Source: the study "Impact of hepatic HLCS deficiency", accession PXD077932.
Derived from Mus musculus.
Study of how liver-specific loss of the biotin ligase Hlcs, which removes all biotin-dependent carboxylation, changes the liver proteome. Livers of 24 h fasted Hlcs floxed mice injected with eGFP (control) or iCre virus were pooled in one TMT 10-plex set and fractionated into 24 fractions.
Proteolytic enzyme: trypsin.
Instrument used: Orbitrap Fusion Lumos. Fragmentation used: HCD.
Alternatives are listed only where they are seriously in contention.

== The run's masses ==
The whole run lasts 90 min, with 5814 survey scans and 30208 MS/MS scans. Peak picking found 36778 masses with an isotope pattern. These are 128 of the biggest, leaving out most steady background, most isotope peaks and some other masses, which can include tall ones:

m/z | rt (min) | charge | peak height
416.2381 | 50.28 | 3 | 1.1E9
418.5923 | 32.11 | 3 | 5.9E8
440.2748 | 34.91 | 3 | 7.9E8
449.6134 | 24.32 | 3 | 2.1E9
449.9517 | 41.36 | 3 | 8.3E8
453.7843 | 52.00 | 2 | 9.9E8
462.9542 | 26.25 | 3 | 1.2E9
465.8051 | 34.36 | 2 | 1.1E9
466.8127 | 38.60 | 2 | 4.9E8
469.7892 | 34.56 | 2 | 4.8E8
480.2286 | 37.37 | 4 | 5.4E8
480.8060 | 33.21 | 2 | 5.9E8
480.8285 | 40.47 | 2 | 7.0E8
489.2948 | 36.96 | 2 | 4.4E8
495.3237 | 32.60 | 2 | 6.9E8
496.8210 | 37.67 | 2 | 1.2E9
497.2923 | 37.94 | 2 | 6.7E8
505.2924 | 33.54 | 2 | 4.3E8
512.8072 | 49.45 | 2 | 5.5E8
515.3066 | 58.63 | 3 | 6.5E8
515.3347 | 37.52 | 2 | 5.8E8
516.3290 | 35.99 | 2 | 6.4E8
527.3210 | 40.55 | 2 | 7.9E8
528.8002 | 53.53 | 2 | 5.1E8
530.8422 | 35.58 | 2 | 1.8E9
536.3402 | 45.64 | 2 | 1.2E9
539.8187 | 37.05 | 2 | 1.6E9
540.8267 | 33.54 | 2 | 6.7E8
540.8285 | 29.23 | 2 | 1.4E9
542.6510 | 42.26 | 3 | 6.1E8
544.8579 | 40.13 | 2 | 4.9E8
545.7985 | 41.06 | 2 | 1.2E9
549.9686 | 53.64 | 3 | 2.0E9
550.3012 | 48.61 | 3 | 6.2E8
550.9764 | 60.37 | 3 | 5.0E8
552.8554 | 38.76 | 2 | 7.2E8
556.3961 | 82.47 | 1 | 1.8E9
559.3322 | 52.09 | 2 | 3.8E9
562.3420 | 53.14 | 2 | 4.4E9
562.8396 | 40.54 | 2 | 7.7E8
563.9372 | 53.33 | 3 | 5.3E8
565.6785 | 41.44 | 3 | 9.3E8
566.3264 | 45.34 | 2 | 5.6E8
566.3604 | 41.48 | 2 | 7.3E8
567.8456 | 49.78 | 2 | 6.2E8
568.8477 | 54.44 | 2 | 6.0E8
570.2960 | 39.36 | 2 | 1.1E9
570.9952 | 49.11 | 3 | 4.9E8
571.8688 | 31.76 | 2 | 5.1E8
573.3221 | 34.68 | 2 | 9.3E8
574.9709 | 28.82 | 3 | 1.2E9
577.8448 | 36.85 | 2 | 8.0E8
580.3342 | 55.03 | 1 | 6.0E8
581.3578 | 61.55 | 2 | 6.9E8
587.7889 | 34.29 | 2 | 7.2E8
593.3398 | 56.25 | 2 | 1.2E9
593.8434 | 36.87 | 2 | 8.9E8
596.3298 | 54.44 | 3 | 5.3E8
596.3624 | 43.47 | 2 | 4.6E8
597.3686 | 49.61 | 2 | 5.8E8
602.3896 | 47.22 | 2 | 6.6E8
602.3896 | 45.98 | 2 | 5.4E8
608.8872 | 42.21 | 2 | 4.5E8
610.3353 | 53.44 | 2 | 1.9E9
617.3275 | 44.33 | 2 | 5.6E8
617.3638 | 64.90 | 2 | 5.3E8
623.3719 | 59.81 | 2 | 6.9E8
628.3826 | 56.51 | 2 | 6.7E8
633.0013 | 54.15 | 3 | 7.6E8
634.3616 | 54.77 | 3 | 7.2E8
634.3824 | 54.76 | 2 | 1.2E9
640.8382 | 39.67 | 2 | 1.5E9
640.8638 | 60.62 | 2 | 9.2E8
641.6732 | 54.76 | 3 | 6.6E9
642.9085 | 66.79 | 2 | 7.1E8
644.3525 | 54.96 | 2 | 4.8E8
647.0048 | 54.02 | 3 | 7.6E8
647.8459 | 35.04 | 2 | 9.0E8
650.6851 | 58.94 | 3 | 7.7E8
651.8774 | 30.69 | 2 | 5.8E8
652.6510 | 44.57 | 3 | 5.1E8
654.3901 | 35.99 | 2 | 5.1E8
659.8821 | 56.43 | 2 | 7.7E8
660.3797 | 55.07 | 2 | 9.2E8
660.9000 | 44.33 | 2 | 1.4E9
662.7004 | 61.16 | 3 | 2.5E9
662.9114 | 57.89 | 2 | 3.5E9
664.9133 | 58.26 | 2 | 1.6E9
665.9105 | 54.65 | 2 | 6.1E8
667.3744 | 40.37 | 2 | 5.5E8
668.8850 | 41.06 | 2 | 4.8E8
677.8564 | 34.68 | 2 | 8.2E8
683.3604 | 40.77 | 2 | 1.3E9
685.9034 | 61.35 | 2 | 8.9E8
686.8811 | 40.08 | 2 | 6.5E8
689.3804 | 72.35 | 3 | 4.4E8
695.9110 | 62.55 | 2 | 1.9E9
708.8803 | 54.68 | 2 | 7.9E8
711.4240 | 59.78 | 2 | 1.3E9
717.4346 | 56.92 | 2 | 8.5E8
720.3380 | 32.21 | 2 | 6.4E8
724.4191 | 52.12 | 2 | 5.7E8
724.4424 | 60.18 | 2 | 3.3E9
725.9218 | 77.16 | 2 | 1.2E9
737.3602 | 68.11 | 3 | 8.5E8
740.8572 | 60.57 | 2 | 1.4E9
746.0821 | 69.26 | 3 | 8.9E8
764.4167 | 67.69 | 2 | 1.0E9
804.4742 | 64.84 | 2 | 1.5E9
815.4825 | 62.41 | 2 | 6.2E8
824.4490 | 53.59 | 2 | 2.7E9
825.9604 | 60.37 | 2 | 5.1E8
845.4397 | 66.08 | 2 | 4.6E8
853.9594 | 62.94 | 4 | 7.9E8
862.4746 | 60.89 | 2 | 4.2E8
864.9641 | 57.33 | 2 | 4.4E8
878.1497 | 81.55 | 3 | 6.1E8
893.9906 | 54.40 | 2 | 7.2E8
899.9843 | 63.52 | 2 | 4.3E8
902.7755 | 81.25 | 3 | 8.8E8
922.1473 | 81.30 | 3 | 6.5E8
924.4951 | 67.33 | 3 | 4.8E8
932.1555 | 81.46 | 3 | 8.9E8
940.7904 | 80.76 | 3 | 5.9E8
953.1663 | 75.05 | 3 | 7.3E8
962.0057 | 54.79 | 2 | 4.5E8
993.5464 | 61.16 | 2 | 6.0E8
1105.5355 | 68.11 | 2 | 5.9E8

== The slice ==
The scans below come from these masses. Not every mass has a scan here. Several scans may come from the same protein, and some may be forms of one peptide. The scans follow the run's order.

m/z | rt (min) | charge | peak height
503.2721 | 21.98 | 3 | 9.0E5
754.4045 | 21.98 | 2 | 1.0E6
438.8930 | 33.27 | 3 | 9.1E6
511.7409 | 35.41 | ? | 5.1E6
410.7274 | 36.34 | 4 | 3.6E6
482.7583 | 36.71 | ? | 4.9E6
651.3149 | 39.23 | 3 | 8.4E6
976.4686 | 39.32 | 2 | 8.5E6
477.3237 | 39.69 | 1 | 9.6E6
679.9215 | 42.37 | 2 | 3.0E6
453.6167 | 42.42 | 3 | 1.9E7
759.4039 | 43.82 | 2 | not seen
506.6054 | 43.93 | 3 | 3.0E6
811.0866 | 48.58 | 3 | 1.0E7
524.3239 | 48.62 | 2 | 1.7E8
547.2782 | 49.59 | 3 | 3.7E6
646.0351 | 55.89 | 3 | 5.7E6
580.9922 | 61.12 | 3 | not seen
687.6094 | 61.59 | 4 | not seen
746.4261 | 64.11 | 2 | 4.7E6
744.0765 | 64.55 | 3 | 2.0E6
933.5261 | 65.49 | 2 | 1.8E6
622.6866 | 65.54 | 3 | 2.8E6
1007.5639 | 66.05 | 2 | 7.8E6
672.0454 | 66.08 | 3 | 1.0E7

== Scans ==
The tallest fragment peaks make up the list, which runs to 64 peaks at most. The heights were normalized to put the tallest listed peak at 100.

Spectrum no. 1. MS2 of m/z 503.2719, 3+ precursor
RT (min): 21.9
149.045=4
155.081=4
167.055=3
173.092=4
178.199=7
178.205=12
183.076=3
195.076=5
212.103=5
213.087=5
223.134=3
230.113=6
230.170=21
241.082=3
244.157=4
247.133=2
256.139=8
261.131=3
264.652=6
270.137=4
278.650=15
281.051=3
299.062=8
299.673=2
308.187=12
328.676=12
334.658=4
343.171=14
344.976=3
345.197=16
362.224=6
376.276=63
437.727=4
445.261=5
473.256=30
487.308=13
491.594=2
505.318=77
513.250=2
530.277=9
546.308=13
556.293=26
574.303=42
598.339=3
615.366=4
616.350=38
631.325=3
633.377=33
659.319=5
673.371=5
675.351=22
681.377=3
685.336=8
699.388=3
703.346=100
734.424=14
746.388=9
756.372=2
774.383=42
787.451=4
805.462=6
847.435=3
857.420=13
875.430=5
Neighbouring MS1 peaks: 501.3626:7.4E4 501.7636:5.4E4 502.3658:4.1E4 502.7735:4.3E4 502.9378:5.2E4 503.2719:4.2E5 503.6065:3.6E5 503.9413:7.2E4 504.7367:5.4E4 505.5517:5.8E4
Plausible peptides: {"(+229.16)-DQTEATQEK(+229.16)": "99%"}
Peak labels: 155.081 int(AT-H2O), 173.092 int(AT), 212.103 int(QT-H2O), 230.113 int(QT), 230.170 cleaved tag, 244.157 y(2)-H2O++, 308.187 y(3)-H2O++, 345.197 b(1), 376.276 y(1), 445.261 a(2), 473.256 b(2), 487.308 y(2)-H2O, 505.318 y(2), 546.308 a(3), 556.293 b(3)-H2O, 574.303 b(3), 615.366 y(3)-H2O, 616.350 y(3)-NH3, 633.377 y(3), 675.351 a(4), 685.336 b(4)-H2O, 703.346 b(4), 734.424 y(4), 746.388 a(5), 756.372 b(5)-H2O, 774.383 b(5), 787.451 y(5)-H2O, 805.462 y(5), 847.435 a(6), 857.420 b(6)-H2O, 875.430 b(6)

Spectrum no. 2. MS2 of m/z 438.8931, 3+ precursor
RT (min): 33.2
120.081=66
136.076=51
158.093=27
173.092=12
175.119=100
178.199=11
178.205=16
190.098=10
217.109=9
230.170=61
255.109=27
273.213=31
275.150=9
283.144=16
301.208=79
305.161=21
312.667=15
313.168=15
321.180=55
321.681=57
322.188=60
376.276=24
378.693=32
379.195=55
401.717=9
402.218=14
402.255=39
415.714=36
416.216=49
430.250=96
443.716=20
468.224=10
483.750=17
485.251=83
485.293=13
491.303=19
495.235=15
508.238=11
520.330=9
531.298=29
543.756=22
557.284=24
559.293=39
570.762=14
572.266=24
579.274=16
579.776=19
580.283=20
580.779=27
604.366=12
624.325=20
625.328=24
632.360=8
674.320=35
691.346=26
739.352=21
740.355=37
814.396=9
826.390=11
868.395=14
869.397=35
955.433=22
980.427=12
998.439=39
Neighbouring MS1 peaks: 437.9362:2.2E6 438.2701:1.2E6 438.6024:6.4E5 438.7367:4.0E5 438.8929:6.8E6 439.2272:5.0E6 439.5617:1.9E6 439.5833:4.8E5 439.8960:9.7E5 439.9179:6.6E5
Plausible peptides: {"(+229.16)-AEEDRYFR": "99%"}
Peak labels: 120.081 immonium F, 136.076 immonium Y, 158.093 y(1)-NH3, 175.119 y(1), 230.170 cleaved tag, 273.213 a(1), 301.208 b(1), 305.161 y(2)-NH3, 312.667 y(4)-NH3++, 321.180 y(4)++, 322.188 y(2), 378.693 y(5)++, 402.255 a(2), 415.714 b(5)++, 430.250 b(2), 468.224 y(3)-NH3, 485.251 y(3), 531.298 a(3), 559.293 b(3), 624.325 y(4)-NH3, 674.320 b(4), 739.352 y(5)-NH3, 868.395 y(6)-NH3

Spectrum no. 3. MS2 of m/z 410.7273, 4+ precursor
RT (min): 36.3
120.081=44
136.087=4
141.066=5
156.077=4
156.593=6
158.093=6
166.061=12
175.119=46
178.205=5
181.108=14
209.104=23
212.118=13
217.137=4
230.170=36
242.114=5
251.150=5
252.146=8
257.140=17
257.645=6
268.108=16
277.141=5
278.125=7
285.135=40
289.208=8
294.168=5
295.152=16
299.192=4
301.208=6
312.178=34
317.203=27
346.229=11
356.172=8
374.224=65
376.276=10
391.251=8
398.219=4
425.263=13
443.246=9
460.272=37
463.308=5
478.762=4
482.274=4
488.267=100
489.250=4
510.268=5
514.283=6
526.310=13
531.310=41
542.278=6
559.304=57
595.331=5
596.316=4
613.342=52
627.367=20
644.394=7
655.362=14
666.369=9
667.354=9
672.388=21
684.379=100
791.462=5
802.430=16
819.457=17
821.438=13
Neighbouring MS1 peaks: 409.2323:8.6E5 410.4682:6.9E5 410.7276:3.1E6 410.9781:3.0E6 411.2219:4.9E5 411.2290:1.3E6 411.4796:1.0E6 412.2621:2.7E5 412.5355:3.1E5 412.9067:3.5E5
Plausible peptides: {"(+229.16)-SGNALFHASTLHR": "99%"}
Peak labels: 120.081 immonium F, 156.593 y(2)++, 158.093 y(1)-NH3, 175.119 y(1), 181.108 int(HA-CO), 209.104 int(HA), 230.170 cleaved tag, 251.150 int(LH), 257.140 int(FH-CO), 285.135 int(FH), 289.208 a(1), 294.168 y(2)-H2O, 295.152 y(2)-NH3, 312.178 y(2), 317.203 b(1), 346.229 a(2), 356.172 int(FHA), 374.224 b(2), 398.219 int(LFH), 425.263 y(3), 460.272 a(3), 478.762 b(7)++, 488.267 b(3), 514.283 b(8)++, 526.310 y(4), 531.310 a(4), 542.278 b(4)-NH3, 559.304 b(4), 595.331 y(5)-H2O, 596.316 y(5)-NH3, 613.342 y(5), 644.394 a(5), 655.362 b(5)-NH3, 666.369 y(6)-H2O, 667.354 y(6)-NH3, 672.388 b(5), 684.379 y(6), 791.462 a(6), 802.430 b(6)-NH3, 819.457 b(6), 821.438 y(7)

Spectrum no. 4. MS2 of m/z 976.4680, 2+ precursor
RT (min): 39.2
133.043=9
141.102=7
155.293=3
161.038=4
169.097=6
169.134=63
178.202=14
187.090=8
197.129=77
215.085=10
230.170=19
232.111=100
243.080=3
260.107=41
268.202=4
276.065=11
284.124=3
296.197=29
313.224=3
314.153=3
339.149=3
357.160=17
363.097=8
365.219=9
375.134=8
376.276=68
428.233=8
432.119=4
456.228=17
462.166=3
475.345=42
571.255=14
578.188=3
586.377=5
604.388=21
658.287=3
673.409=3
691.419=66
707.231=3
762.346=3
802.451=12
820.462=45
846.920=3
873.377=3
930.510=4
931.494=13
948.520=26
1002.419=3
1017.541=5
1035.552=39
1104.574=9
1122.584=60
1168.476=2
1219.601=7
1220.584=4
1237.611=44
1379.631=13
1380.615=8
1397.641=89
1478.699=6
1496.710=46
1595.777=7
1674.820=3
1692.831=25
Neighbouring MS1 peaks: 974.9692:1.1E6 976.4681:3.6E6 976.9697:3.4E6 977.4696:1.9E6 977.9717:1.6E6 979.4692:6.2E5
Plausible peptides: {"C(+57.02)VPVVC(+57.02)DSSQESEVK(+229.16)": "99%"}
Peak labels: 133.043 a(1), 169.134 int(VP-CO), 197.129 int(VP), 230.170 cleaved tag, 232.111 a(2), 260.107 b(2), 276.065 int(C(+57.02)D), 296.197 int(VPV), 339.149 b(3)-H2O, 357.160 b(3), 363.097 int(C(+57.02)DS), 375.134 int(VC(+57.02)D), 376.276 y(1), 428.233 a(4), 456.228 b(4), 462.166 int(VC(+57.02)DS), 475.345 y(2), 571.255 int(PVVC(+57.02)D), 586.377 y(3)-H2O, 604.388 y(3), 658.287 int(PVVC(+57.02)DS), 673.409 y(4)-H2O, 691.419 y(4), 802.451 y(5)-H2O, 820.462 y(5), 846.920 y(13)++, 930.510 y(6)-H2O, 931.494 y(6)-NH3, 948.520 y(6), 1017.541 y(7)-H2O, 1035.552 y(7), 1104.574 y(8)-H2O, 1122.584 y(8), 1219.601 y(9)-H2O, 1220.584 y(9)-NH3, 1237.611 y(9), 1379.631 y(10)-H2O, 1380.615 y(10)-NH3, 1397.641 y(10), 1478.699 y(11)-H2O, 1496.710 y(11), 1595.777 y(12), 1674.820 y(13)-H2O, 1692.831 y(13)

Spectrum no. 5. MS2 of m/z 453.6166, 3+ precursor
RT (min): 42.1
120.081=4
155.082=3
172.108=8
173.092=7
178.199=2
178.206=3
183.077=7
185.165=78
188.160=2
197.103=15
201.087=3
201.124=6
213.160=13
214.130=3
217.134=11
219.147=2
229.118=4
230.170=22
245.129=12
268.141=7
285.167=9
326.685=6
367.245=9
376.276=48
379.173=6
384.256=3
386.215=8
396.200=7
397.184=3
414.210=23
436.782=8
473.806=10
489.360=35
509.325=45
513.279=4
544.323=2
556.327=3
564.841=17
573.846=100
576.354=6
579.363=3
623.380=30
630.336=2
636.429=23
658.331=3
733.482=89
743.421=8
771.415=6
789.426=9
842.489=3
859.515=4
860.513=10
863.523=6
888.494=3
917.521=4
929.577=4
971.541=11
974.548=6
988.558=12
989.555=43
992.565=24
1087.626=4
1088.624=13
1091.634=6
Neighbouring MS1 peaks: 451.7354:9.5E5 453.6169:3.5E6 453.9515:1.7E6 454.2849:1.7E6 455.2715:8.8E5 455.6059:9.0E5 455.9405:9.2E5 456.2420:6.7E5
Plausible peptides: {"LVEAGRPFIK(+229.16)": "99%"}
Peak labels: 120.081 immonium F, 173.092 int(EA-CO), 183.077 int(EA-H2O), 185.165 a(2), 201.087 int(EA), 201.124 int(VE-CO), 213.160 b(2), 214.130 int(GR), 217.134 int(PF-CO), 229.118 int(VE), 230.170 cleaved tag, 245.129 int(PF), 285.167 int(AGR), 367.245 y(4)++, 376.276 y(1), 414.210 int(EAGR), 436.782 y(5)-NH3++, 473.806 y(6)++, 489.360 y(2), 509.325 y(7)++, 564.841 y(8)-H2O++, 573.846 y(8)++, 623.380 y(9)++, 636.429 y(3), 733.482 y(4), 929.577 y(6)-NH3

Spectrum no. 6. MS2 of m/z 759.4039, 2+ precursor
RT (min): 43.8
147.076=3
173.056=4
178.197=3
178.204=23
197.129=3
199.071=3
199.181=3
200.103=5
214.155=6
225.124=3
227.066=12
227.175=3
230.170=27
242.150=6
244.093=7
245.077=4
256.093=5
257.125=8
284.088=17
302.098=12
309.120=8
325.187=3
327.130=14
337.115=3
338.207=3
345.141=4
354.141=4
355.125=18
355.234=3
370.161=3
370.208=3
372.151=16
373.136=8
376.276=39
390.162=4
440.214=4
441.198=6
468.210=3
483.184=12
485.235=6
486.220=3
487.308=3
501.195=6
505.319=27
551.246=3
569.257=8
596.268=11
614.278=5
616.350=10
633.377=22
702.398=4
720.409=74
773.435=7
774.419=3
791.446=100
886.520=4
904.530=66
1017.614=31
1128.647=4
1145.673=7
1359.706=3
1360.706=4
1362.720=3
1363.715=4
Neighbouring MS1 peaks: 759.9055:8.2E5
Plausible peptides: {"EDGAQLLASQEK(+229.16)": "99%"}
Peak labels: 173.056 int(DG), 199.181 int(LL-CO), 200.103 int(AQ), 214.155 int(QL-CO), 227.066 b(2)-H2O, 227.175 int(LL), 230.170 cleaved tag, 242.150 int(QL), 244.093 int(DGA), 245.077 b(2), 257.125 int(GAQ), 284.088 b(3)-H2O, 302.098 b(3), 345.141 a(4), 355.125 b(4)-H2O, 355.234 int(QLL), 370.208 int(GAQL), 372.151 int(DGAQ), 373.136 b(4), 376.276 y(1), 483.184 b(5)-H2O, 487.308 y(2)-H2O, 501.195 b(5), 505.319 y(2), 596.268 b(6)-H2O, 614.278 b(6), 616.350 y(3)-NH3, 633.377 y(3), 702.398 y(4)-H2O, 720.409 y(4), 773.435 y(5)-H2O, 774.419 y(5)-NH3, 791.446 y(5), 886.520 y(6)-H2O, 904.530 y(6), 1017.614 y(7), 1128.647 y(8)-NH3, 1145.673 y(8)

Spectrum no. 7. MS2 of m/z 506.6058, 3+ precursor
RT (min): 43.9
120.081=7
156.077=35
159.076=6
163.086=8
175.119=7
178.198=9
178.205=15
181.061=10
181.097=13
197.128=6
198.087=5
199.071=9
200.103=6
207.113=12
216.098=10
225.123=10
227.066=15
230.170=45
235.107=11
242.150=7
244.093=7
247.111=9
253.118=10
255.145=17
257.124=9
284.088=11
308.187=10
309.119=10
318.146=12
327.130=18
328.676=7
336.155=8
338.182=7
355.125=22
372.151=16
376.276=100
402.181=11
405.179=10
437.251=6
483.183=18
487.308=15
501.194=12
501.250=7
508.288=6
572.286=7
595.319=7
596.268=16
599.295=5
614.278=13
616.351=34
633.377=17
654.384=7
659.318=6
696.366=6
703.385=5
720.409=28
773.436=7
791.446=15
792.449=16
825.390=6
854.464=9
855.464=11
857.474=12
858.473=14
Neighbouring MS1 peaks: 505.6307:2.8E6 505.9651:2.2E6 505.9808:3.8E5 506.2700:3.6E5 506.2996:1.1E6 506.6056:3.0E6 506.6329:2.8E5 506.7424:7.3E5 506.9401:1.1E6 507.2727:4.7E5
Same neutral mass as scan 6, at another charge and at about the same time. The peaks in common include that scan's b(5), b(6), y(1), y(3), y(4) and y(5).
Plausible peptides: {"EDGAQLLASQEK(+229.16)": "99%"}
Peak labels: 227.066 b(2)-H2O, 230.170 cleaved tag, 244.093 int(DGA), 257.124 int(GAQ), 284.088 b(3)-H2O, 308.187 y(3)-H2O++, 355.125 b(4)-H2O, 372.151 int(DGAQ), 376.276 y(1), 483.183 b(5)-H2O, 487.308 y(2)-H2O, 501.194 b(5), 596.268 b(6)-H2O, 614.278 b(6), 616.351 y(3)-NH3, 633.377 y(3), 703.385 y(4)-NH3, 720.409 y(4), 773.436 y(5)-H2O, 791.446 y(5)

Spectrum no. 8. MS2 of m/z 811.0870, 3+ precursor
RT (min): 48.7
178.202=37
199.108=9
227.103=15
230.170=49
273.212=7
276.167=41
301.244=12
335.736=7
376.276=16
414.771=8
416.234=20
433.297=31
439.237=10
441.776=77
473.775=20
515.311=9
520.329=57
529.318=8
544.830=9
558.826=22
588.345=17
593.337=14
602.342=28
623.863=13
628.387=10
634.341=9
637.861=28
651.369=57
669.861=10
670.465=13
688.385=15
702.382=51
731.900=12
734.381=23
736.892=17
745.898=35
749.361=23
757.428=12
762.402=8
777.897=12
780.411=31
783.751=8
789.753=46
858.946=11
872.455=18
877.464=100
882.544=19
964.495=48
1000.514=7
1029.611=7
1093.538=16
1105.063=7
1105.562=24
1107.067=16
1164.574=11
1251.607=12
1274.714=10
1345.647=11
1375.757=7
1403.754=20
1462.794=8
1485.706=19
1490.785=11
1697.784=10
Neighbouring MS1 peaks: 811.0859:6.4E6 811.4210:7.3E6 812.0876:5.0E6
Plausible peptides: {"(+229.16)-M(+15.99)K(+229.16)PDFSSAESPEMSGK(+229.16)": "99%"}
Peak labels: 230.170 cleaved tag, 376.276 y(1), 433.297 y(2), 439.237 y(6)++, 473.775 b(4)++, 520.329 y(3), 634.341 b(7)++, 651.369 y(4), 669.861 b(8)++, 670.465 b(2)-CH4SO, 734.381 b(9)++, 762.402 y(5)-H2O, 777.897 b(10)++, 780.411 y(5), 789.753 parent-CH4SO+++, 877.464 y(6), 882.544 b(4)-CH4SO, 964.495 y(7), 1029.611 b(5)-CH4SO, 1093.538 y(8), 1164.574 y(9), 1251.607 y(10), 1274.714 b(8)-CH4SO, 1403.754 b(9)-CH4SO, 1485.706 y(12), 1490.785 b(10)-CH4SO, 1697.784 y(14)

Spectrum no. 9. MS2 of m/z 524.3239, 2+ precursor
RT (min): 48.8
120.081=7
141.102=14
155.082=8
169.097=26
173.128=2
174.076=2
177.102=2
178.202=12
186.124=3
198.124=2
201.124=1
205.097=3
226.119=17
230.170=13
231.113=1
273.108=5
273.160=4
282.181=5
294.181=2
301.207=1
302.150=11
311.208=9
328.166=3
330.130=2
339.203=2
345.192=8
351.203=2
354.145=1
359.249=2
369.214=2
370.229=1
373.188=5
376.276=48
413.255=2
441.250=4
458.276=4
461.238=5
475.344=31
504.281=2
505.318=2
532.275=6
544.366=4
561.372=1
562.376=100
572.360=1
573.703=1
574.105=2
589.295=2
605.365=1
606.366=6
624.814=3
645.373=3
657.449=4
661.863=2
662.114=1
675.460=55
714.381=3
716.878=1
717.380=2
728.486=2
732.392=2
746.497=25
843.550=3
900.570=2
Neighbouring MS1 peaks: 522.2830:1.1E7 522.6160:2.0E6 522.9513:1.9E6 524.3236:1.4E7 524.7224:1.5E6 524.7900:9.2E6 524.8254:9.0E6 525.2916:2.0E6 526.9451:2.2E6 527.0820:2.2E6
Plausible peptides: {"FGPALSVK(+229.16)": "99%"}
Peak labels: 120.081 immonium F, 141.102 int(PA-CO), 155.082 int(GP), 169.097 int(PA), 173.128 int(LS-CO), 177.102 a(2), 201.124 int(LS), 205.097 b(2), 226.119 int(GPA), 230.170 cleaved tag, 282.181 int(PAL), 302.150 b(3), 339.203 int(GPAL), 345.192 a(4), 359.249 y(1)-NH3, 369.214 int(PALS), 373.188 b(4), 376.276 y(1), 475.344 y(2), 544.366 y(3)-H2O, 562.376 y(3), 657.449 y(4)-H2O, 675.460 y(4), 728.486 y(5)-H2O, 746.497 y(5), 843.550 y(6), 900.570 y(7)

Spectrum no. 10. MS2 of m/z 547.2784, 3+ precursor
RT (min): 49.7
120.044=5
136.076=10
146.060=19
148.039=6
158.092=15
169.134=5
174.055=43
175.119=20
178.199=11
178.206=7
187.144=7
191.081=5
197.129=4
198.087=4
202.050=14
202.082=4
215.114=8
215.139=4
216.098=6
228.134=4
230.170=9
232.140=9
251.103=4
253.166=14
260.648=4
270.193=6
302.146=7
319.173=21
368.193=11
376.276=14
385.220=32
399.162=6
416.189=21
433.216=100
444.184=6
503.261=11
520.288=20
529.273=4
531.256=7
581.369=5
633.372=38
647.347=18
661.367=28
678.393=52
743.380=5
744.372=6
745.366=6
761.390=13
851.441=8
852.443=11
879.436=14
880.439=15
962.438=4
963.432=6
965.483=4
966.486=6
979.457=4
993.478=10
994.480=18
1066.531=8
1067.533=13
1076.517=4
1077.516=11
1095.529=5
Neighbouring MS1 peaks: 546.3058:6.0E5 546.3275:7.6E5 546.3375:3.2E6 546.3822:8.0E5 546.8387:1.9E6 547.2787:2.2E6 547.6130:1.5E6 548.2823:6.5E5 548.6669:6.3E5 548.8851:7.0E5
Plausible peptides: no reliable match

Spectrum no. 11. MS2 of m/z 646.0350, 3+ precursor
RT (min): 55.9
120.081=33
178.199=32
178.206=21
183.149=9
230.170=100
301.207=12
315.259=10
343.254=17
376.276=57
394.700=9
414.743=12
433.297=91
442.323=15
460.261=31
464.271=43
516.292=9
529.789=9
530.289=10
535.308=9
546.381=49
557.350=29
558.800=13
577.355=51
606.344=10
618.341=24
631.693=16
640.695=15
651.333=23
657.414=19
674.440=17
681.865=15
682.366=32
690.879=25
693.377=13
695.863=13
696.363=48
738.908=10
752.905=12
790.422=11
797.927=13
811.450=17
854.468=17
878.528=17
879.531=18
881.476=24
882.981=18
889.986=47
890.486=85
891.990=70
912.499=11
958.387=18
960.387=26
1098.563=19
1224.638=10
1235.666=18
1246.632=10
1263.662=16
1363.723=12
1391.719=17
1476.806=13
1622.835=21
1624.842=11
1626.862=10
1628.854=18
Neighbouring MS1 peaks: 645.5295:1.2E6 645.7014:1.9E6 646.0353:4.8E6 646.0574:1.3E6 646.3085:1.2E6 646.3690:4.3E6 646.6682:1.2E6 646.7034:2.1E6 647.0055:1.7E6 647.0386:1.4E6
Plausible peptides: {"(+229.16)-LVDRDTEGFQIGK(+229.16)": "99%"}
Peak labels: 120.081 immonium F, 230.170 cleaved tag, 315.259 a(1), 343.254 b(1), 376.276 y(1), 414.743 b(5)++, 433.297 y(2), 442.323 b(2), 529.789 b(7)++, 530.289 b(7)++ isotope, 546.381 y(3), 557.350 b(3), 657.414 y(4)-NH3, 674.440 y(4), 681.865 y(10)-NH3++, 695.863 b(10)++, 811.450 b(5)-NH3, 878.528 y(6), 879.531 y(6) isotope, 912.499 b(6)-NH3, 1098.563 b(8)-NH3

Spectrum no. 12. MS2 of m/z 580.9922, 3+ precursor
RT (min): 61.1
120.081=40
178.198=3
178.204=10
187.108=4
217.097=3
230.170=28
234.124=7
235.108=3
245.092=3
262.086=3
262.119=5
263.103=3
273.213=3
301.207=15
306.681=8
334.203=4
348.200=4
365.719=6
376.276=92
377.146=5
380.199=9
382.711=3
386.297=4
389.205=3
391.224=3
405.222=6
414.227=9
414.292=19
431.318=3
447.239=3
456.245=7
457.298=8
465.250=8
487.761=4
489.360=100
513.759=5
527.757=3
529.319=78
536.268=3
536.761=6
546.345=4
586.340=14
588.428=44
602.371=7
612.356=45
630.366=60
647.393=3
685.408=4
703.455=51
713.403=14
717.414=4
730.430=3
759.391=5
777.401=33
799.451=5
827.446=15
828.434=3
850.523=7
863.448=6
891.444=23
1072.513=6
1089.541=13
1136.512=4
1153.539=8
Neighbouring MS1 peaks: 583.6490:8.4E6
Plausible peptides: {"(+229.16)-ALDTM(+15.99)NFDVIK(+229.16)": "99%"}
Peak labels: 120.081 immonium F, 230.170 cleaved tag, 234.124 int(NF-CO), 235.108 int(FD-CO), 262.086 int(M(+15.99)N), 262.119 int(NF), 263.103 int(FD), 273.213 a(1), 301.207 b(1), 376.276 y(1), 377.146 int(NFD), 386.297 a(2), 414.292 b(2), 489.360 y(2), 529.319 b(3), 588.428 y(3), 602.371 a(4), 612.356 b(4)-H2O, 630.366 b(4), 703.455 y(4), 713.403 b(5)-CH4SO, 759.391 b(5)-H2O, 777.401 b(5), 827.446 b(6)-CH4SO, 850.523 y(5), 863.448 a(6), 891.444 b(6), 1089.541 b(8)-CH4SO, 1136.512 b(8)-NH3, 1153.539 b(8)

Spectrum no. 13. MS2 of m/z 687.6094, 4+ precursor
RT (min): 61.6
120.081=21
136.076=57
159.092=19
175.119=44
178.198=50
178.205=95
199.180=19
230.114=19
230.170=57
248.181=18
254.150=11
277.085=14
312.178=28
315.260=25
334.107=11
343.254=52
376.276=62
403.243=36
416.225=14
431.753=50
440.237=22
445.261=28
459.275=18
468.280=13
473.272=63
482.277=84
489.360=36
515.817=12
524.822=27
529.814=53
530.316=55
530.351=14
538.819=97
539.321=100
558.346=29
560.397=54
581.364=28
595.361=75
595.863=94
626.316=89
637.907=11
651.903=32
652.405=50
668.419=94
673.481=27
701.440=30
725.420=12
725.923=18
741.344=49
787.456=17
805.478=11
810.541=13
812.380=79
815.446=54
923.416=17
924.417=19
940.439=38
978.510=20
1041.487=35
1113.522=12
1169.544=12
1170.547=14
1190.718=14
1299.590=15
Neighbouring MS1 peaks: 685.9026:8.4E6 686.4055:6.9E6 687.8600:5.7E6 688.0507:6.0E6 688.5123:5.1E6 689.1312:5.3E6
Plausible peptides: {"(+229.16)-IPLDHGTLLIM(+15.99)EGATQADWQHR": "99%"}
Peak labels: 159.092 immonium W, 175.119 y(1), 230.114 int(TQ), 230.170 cleaved tag, 277.085 int(M(+15.99)E), 312.178 y(2), 315.260 a(1), 334.107 int(M(+15.99)EG), 343.254 b(1), 403.243 b(5)++, 431.753 b(6)++, 440.237 y(3), 473.272 b(7)-H2O++, 482.277 b(7)++, 529.814 b(8)-H2O++, 530.316 b(8)-H2O++ isotope, 538.819 b(8)++, 539.321 b(8)++ isotope, 595.361 b(9)++, 595.863 b(9)++ isotope, 626.316 y(4), 651.903 b(10)++, 652.405 b(10)++ isotope, 668.419 b(4), 725.420 b(11)++, 725.923 b(11)++ isotope, 741.344 y(5), 805.478 b(5), 812.380 y(6), 923.416 y(7)-NH3, 924.417 y(7)-NH3 isotope, 940.439 y(7), 1041.487 y(8), 1169.544 y(10), 1170.547 y(10) isotope

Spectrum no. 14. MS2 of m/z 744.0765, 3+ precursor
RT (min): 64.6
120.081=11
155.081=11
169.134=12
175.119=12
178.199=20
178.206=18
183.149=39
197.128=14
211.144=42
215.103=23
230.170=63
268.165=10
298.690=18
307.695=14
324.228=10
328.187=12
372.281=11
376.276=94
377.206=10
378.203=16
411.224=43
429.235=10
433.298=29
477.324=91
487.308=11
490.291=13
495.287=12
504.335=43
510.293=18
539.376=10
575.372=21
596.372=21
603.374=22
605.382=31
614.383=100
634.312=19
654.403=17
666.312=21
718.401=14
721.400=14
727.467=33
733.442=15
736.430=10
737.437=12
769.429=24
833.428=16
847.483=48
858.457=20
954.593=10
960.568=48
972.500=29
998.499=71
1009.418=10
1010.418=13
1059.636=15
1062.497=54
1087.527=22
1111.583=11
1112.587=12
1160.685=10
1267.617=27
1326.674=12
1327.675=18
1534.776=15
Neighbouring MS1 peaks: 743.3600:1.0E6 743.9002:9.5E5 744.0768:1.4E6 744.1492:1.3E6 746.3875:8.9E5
Plausible peptides: {"(+229.16)-M(+15.99)ILDDGGDLTNLIHTK(+229.16)": "99%"}
Peak labels: 230.170 cleaved tag, 298.690 y(3)-H2O++, 307.695 y(3)++, 376.276 y(1), 377.206 b(1), 477.324 y(2), 490.291 b(2), 539.376 b(3)-CH4SO, 596.372 y(3)-H2O, 603.374 b(3), 614.383 y(3), 654.403 b(4)-CH4SO, 718.401 b(4), 727.467 y(4), 769.429 b(5)-CH4SO, 833.428 b(5), 954.593 y(6), 998.499 b(8)-CH4SO, 1062.497 b(8), 1111.583 b(9)-CH4SO, 1112.587 b(9)-CH4SO isotope, 1326.674 b(11)-CH4SO, 1327.675 b(11)-CH4SO isotope

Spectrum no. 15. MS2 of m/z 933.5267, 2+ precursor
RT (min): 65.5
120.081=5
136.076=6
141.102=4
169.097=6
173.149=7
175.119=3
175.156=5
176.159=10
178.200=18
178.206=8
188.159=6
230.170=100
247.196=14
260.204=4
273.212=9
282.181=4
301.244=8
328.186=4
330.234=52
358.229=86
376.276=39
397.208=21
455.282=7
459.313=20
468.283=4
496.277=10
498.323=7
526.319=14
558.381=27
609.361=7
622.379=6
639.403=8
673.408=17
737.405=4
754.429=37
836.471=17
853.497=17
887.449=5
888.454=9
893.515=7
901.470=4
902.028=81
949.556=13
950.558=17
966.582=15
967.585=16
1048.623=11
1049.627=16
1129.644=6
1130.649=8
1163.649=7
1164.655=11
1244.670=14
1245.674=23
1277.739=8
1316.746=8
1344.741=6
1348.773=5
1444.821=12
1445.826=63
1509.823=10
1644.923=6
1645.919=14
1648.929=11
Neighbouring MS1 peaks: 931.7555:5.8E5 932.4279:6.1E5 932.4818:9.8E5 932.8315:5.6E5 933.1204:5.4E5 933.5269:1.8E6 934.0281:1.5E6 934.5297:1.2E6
Plausible peptides: {"(+229.16)-QPALDVLYDVM(+15.99)K(+229.16)": "99%"}
Peak labels: 136.076 immonium Y, 230.170 cleaved tag, 282.181 int(PAL), 328.186 int(LDV), 330.234 a(1), 358.229 b(1), 376.276 y(1), 397.208 int(PALD), 455.282 b(2), 459.313 y(2)-CH4SO, 496.277 int(PALDV), 498.323 a(3), 526.319 b(3), 558.381 y(3)-CH4SO, 609.361 int(PALDVL), 622.379 y(3), 639.403 b(4), 673.408 y(4)-CH4SO, 737.405 y(4), 754.429 b(5), 836.471 b(6)-NH3, 853.497 b(6), 949.556 b(7)-NH3, 966.582 b(7), 967.585 b(7) isotope, 1048.623 y(7)-CH4SO, 1129.644 b(8), 1163.649 y(8)-CH4SO, 1244.670 b(9), 1444.821 y(11)-CH4SO

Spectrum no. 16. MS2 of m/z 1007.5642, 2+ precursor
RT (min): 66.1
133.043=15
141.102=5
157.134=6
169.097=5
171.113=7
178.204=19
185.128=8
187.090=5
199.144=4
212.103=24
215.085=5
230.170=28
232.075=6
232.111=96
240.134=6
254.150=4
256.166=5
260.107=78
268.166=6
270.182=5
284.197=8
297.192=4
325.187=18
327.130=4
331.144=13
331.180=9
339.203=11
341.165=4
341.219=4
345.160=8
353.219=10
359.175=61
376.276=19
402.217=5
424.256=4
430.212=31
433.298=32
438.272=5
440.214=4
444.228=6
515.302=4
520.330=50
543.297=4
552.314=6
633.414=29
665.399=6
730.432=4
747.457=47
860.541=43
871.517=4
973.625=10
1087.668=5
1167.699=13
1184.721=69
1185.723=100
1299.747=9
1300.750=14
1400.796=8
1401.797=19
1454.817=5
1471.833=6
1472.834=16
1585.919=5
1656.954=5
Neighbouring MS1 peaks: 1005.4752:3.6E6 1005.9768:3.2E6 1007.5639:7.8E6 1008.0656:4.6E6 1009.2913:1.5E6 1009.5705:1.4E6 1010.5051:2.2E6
Plausible peptides: {"C(+57.02)VVALATDPNILNLSGK(+229.16)": "99%"}
Peak labels: 133.043 a(1), 157.134 int(AL-CO), 171.113 int(VA), 185.128 int(AL), 199.144 int(VV), 212.103 int(PN), 230.170 cleaved tag, 232.111 a(2), 256.166 int(ALA), 260.107 b(2), 270.182 int(VVA), 284.197 int(VAL), 325.187 int(PNI), 327.130 int(DPN), 331.180 a(3), 341.165 b(3)-H2O, 341.219 int(NIL), 359.175 b(3), 376.276 y(1), 402.217 a(4), 430.212 b(4), 433.298 y(2), 438.272 int(PNIL), 440.214 int(DPNI), 515.302 a(5), 520.330 y(3), 543.297 b(5), 552.314 int(PNILN), 633.414 y(4), 665.399 int(PNILNL), 730.432 y(5)-NH3, 747.457 y(5), 860.541 y(6), 973.625 y(7), 1087.668 y(8), 1167.699 y(9)-NH3, 1184.721 y(9), 1185.723 y(9) isotope, 1299.747 y(10), 1400.796 y(11), 1454.817 y(12)-NH3, 1471.833 y(12)

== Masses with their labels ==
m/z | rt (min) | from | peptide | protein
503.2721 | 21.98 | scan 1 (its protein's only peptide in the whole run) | (+229.16)-DQTEATQEK(+229.16) | Osbpl8 (rests on one peptide)
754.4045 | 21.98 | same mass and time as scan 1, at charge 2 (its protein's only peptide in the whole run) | (+229.16)-DQTEATQEK(+229.16) | Osbpl8 (rests on one peptide)
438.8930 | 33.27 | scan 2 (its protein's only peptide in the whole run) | (+229.16)-AEEDRYFR | Atp5if1 (rests on one peptide)
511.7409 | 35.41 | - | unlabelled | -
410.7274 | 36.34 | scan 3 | (+229.16)-SGNALFHASTLHR | Eif3a
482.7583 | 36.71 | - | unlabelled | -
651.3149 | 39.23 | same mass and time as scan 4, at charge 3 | C(+57.02)VPVVC(+57.02)DSSQESEVK(+229.16) | Dhrs1
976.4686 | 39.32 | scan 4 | C(+57.02)VPVVC(+57.02)DSSQESEVK(+229.16) | Dhrs1
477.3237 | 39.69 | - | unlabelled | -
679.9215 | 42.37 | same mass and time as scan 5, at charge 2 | LVEAGRPFIK(+229.16) | Acadsb
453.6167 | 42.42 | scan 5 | LVEAGRPFIK(+229.16) | Acadsb
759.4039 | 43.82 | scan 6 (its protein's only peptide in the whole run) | EDGAQLLASQEK(+229.16) | Mrps30 (rests on one peptide)
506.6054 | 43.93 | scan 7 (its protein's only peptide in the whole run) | EDGAQLLASQEK(+229.16) | Mrps30 (rests on one peptide)
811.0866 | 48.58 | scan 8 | (+229.16)-M(+15.99)K(+229.16)PDFSSAESPEMSGK(+229.16) | Dhrs1
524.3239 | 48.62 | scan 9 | FGPALSVK(+229.16) | Pabpc1
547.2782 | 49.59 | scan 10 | unlabelled | -
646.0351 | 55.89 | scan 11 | (+229.16)-LVDRDTEGFQIGK(+229.16) | Acadsb
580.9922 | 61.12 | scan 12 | (+229.16)-ALDTM(+15.99)NFDVIK(+229.16) | Pabpc1
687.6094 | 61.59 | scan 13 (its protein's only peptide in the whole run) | (+229.16)-IPLDHGTLLIM(+15.99)EGATQADWQHR | Alkbh3 (rests on one peptide)
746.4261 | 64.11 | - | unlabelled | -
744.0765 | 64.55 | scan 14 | (+229.16)-M(+15.99)ILDDGGDLTNLIHTK(+229.16) | Ahcy
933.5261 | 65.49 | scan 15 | (+229.16)-QPALDVLYDVM(+15.99)K(+229.16) | Eif3a
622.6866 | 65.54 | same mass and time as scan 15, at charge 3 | (+229.16)-QPALDVLYDVM(+15.99)K(+229.16) | Eif3a
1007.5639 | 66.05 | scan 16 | C(+57.02)VVALATDPNILNLSGK(+229.16) | Dhrs1
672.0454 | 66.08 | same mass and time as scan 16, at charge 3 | C(+57.02)VVALATDPNILNLSGK(+229.16) | Dhrs1

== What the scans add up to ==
- Scans 3 and 15: 2 peptides of Eukaryotic translation initiation factor 3 subunit A (Eif3a, P23116). These scans cover residues 25-36 and 286-298 of its 1344 residues.
- Scans 4, 8 and 16: 3 peptides of Dehydrogenase/reductase SDR family member 1 (Dhrs1, Q99L04). These scans cover residues 58-72 and 219-251 of its 313 residues.
- Scans 5 and 11: 2 peptides of Short/branched chain specific acyl-CoA dehydrogenase, mitochondrial (Acadsb, Q9DBL1). These scans cover residues 236-248 and 356-365 of its 432 residues.
- Scans 9 and 12: 2 peptides of Polyadenylate-binding protein 1 (Pabpc1, P29341). These scans cover residues 68-78 and 214-221 of its 636 residues.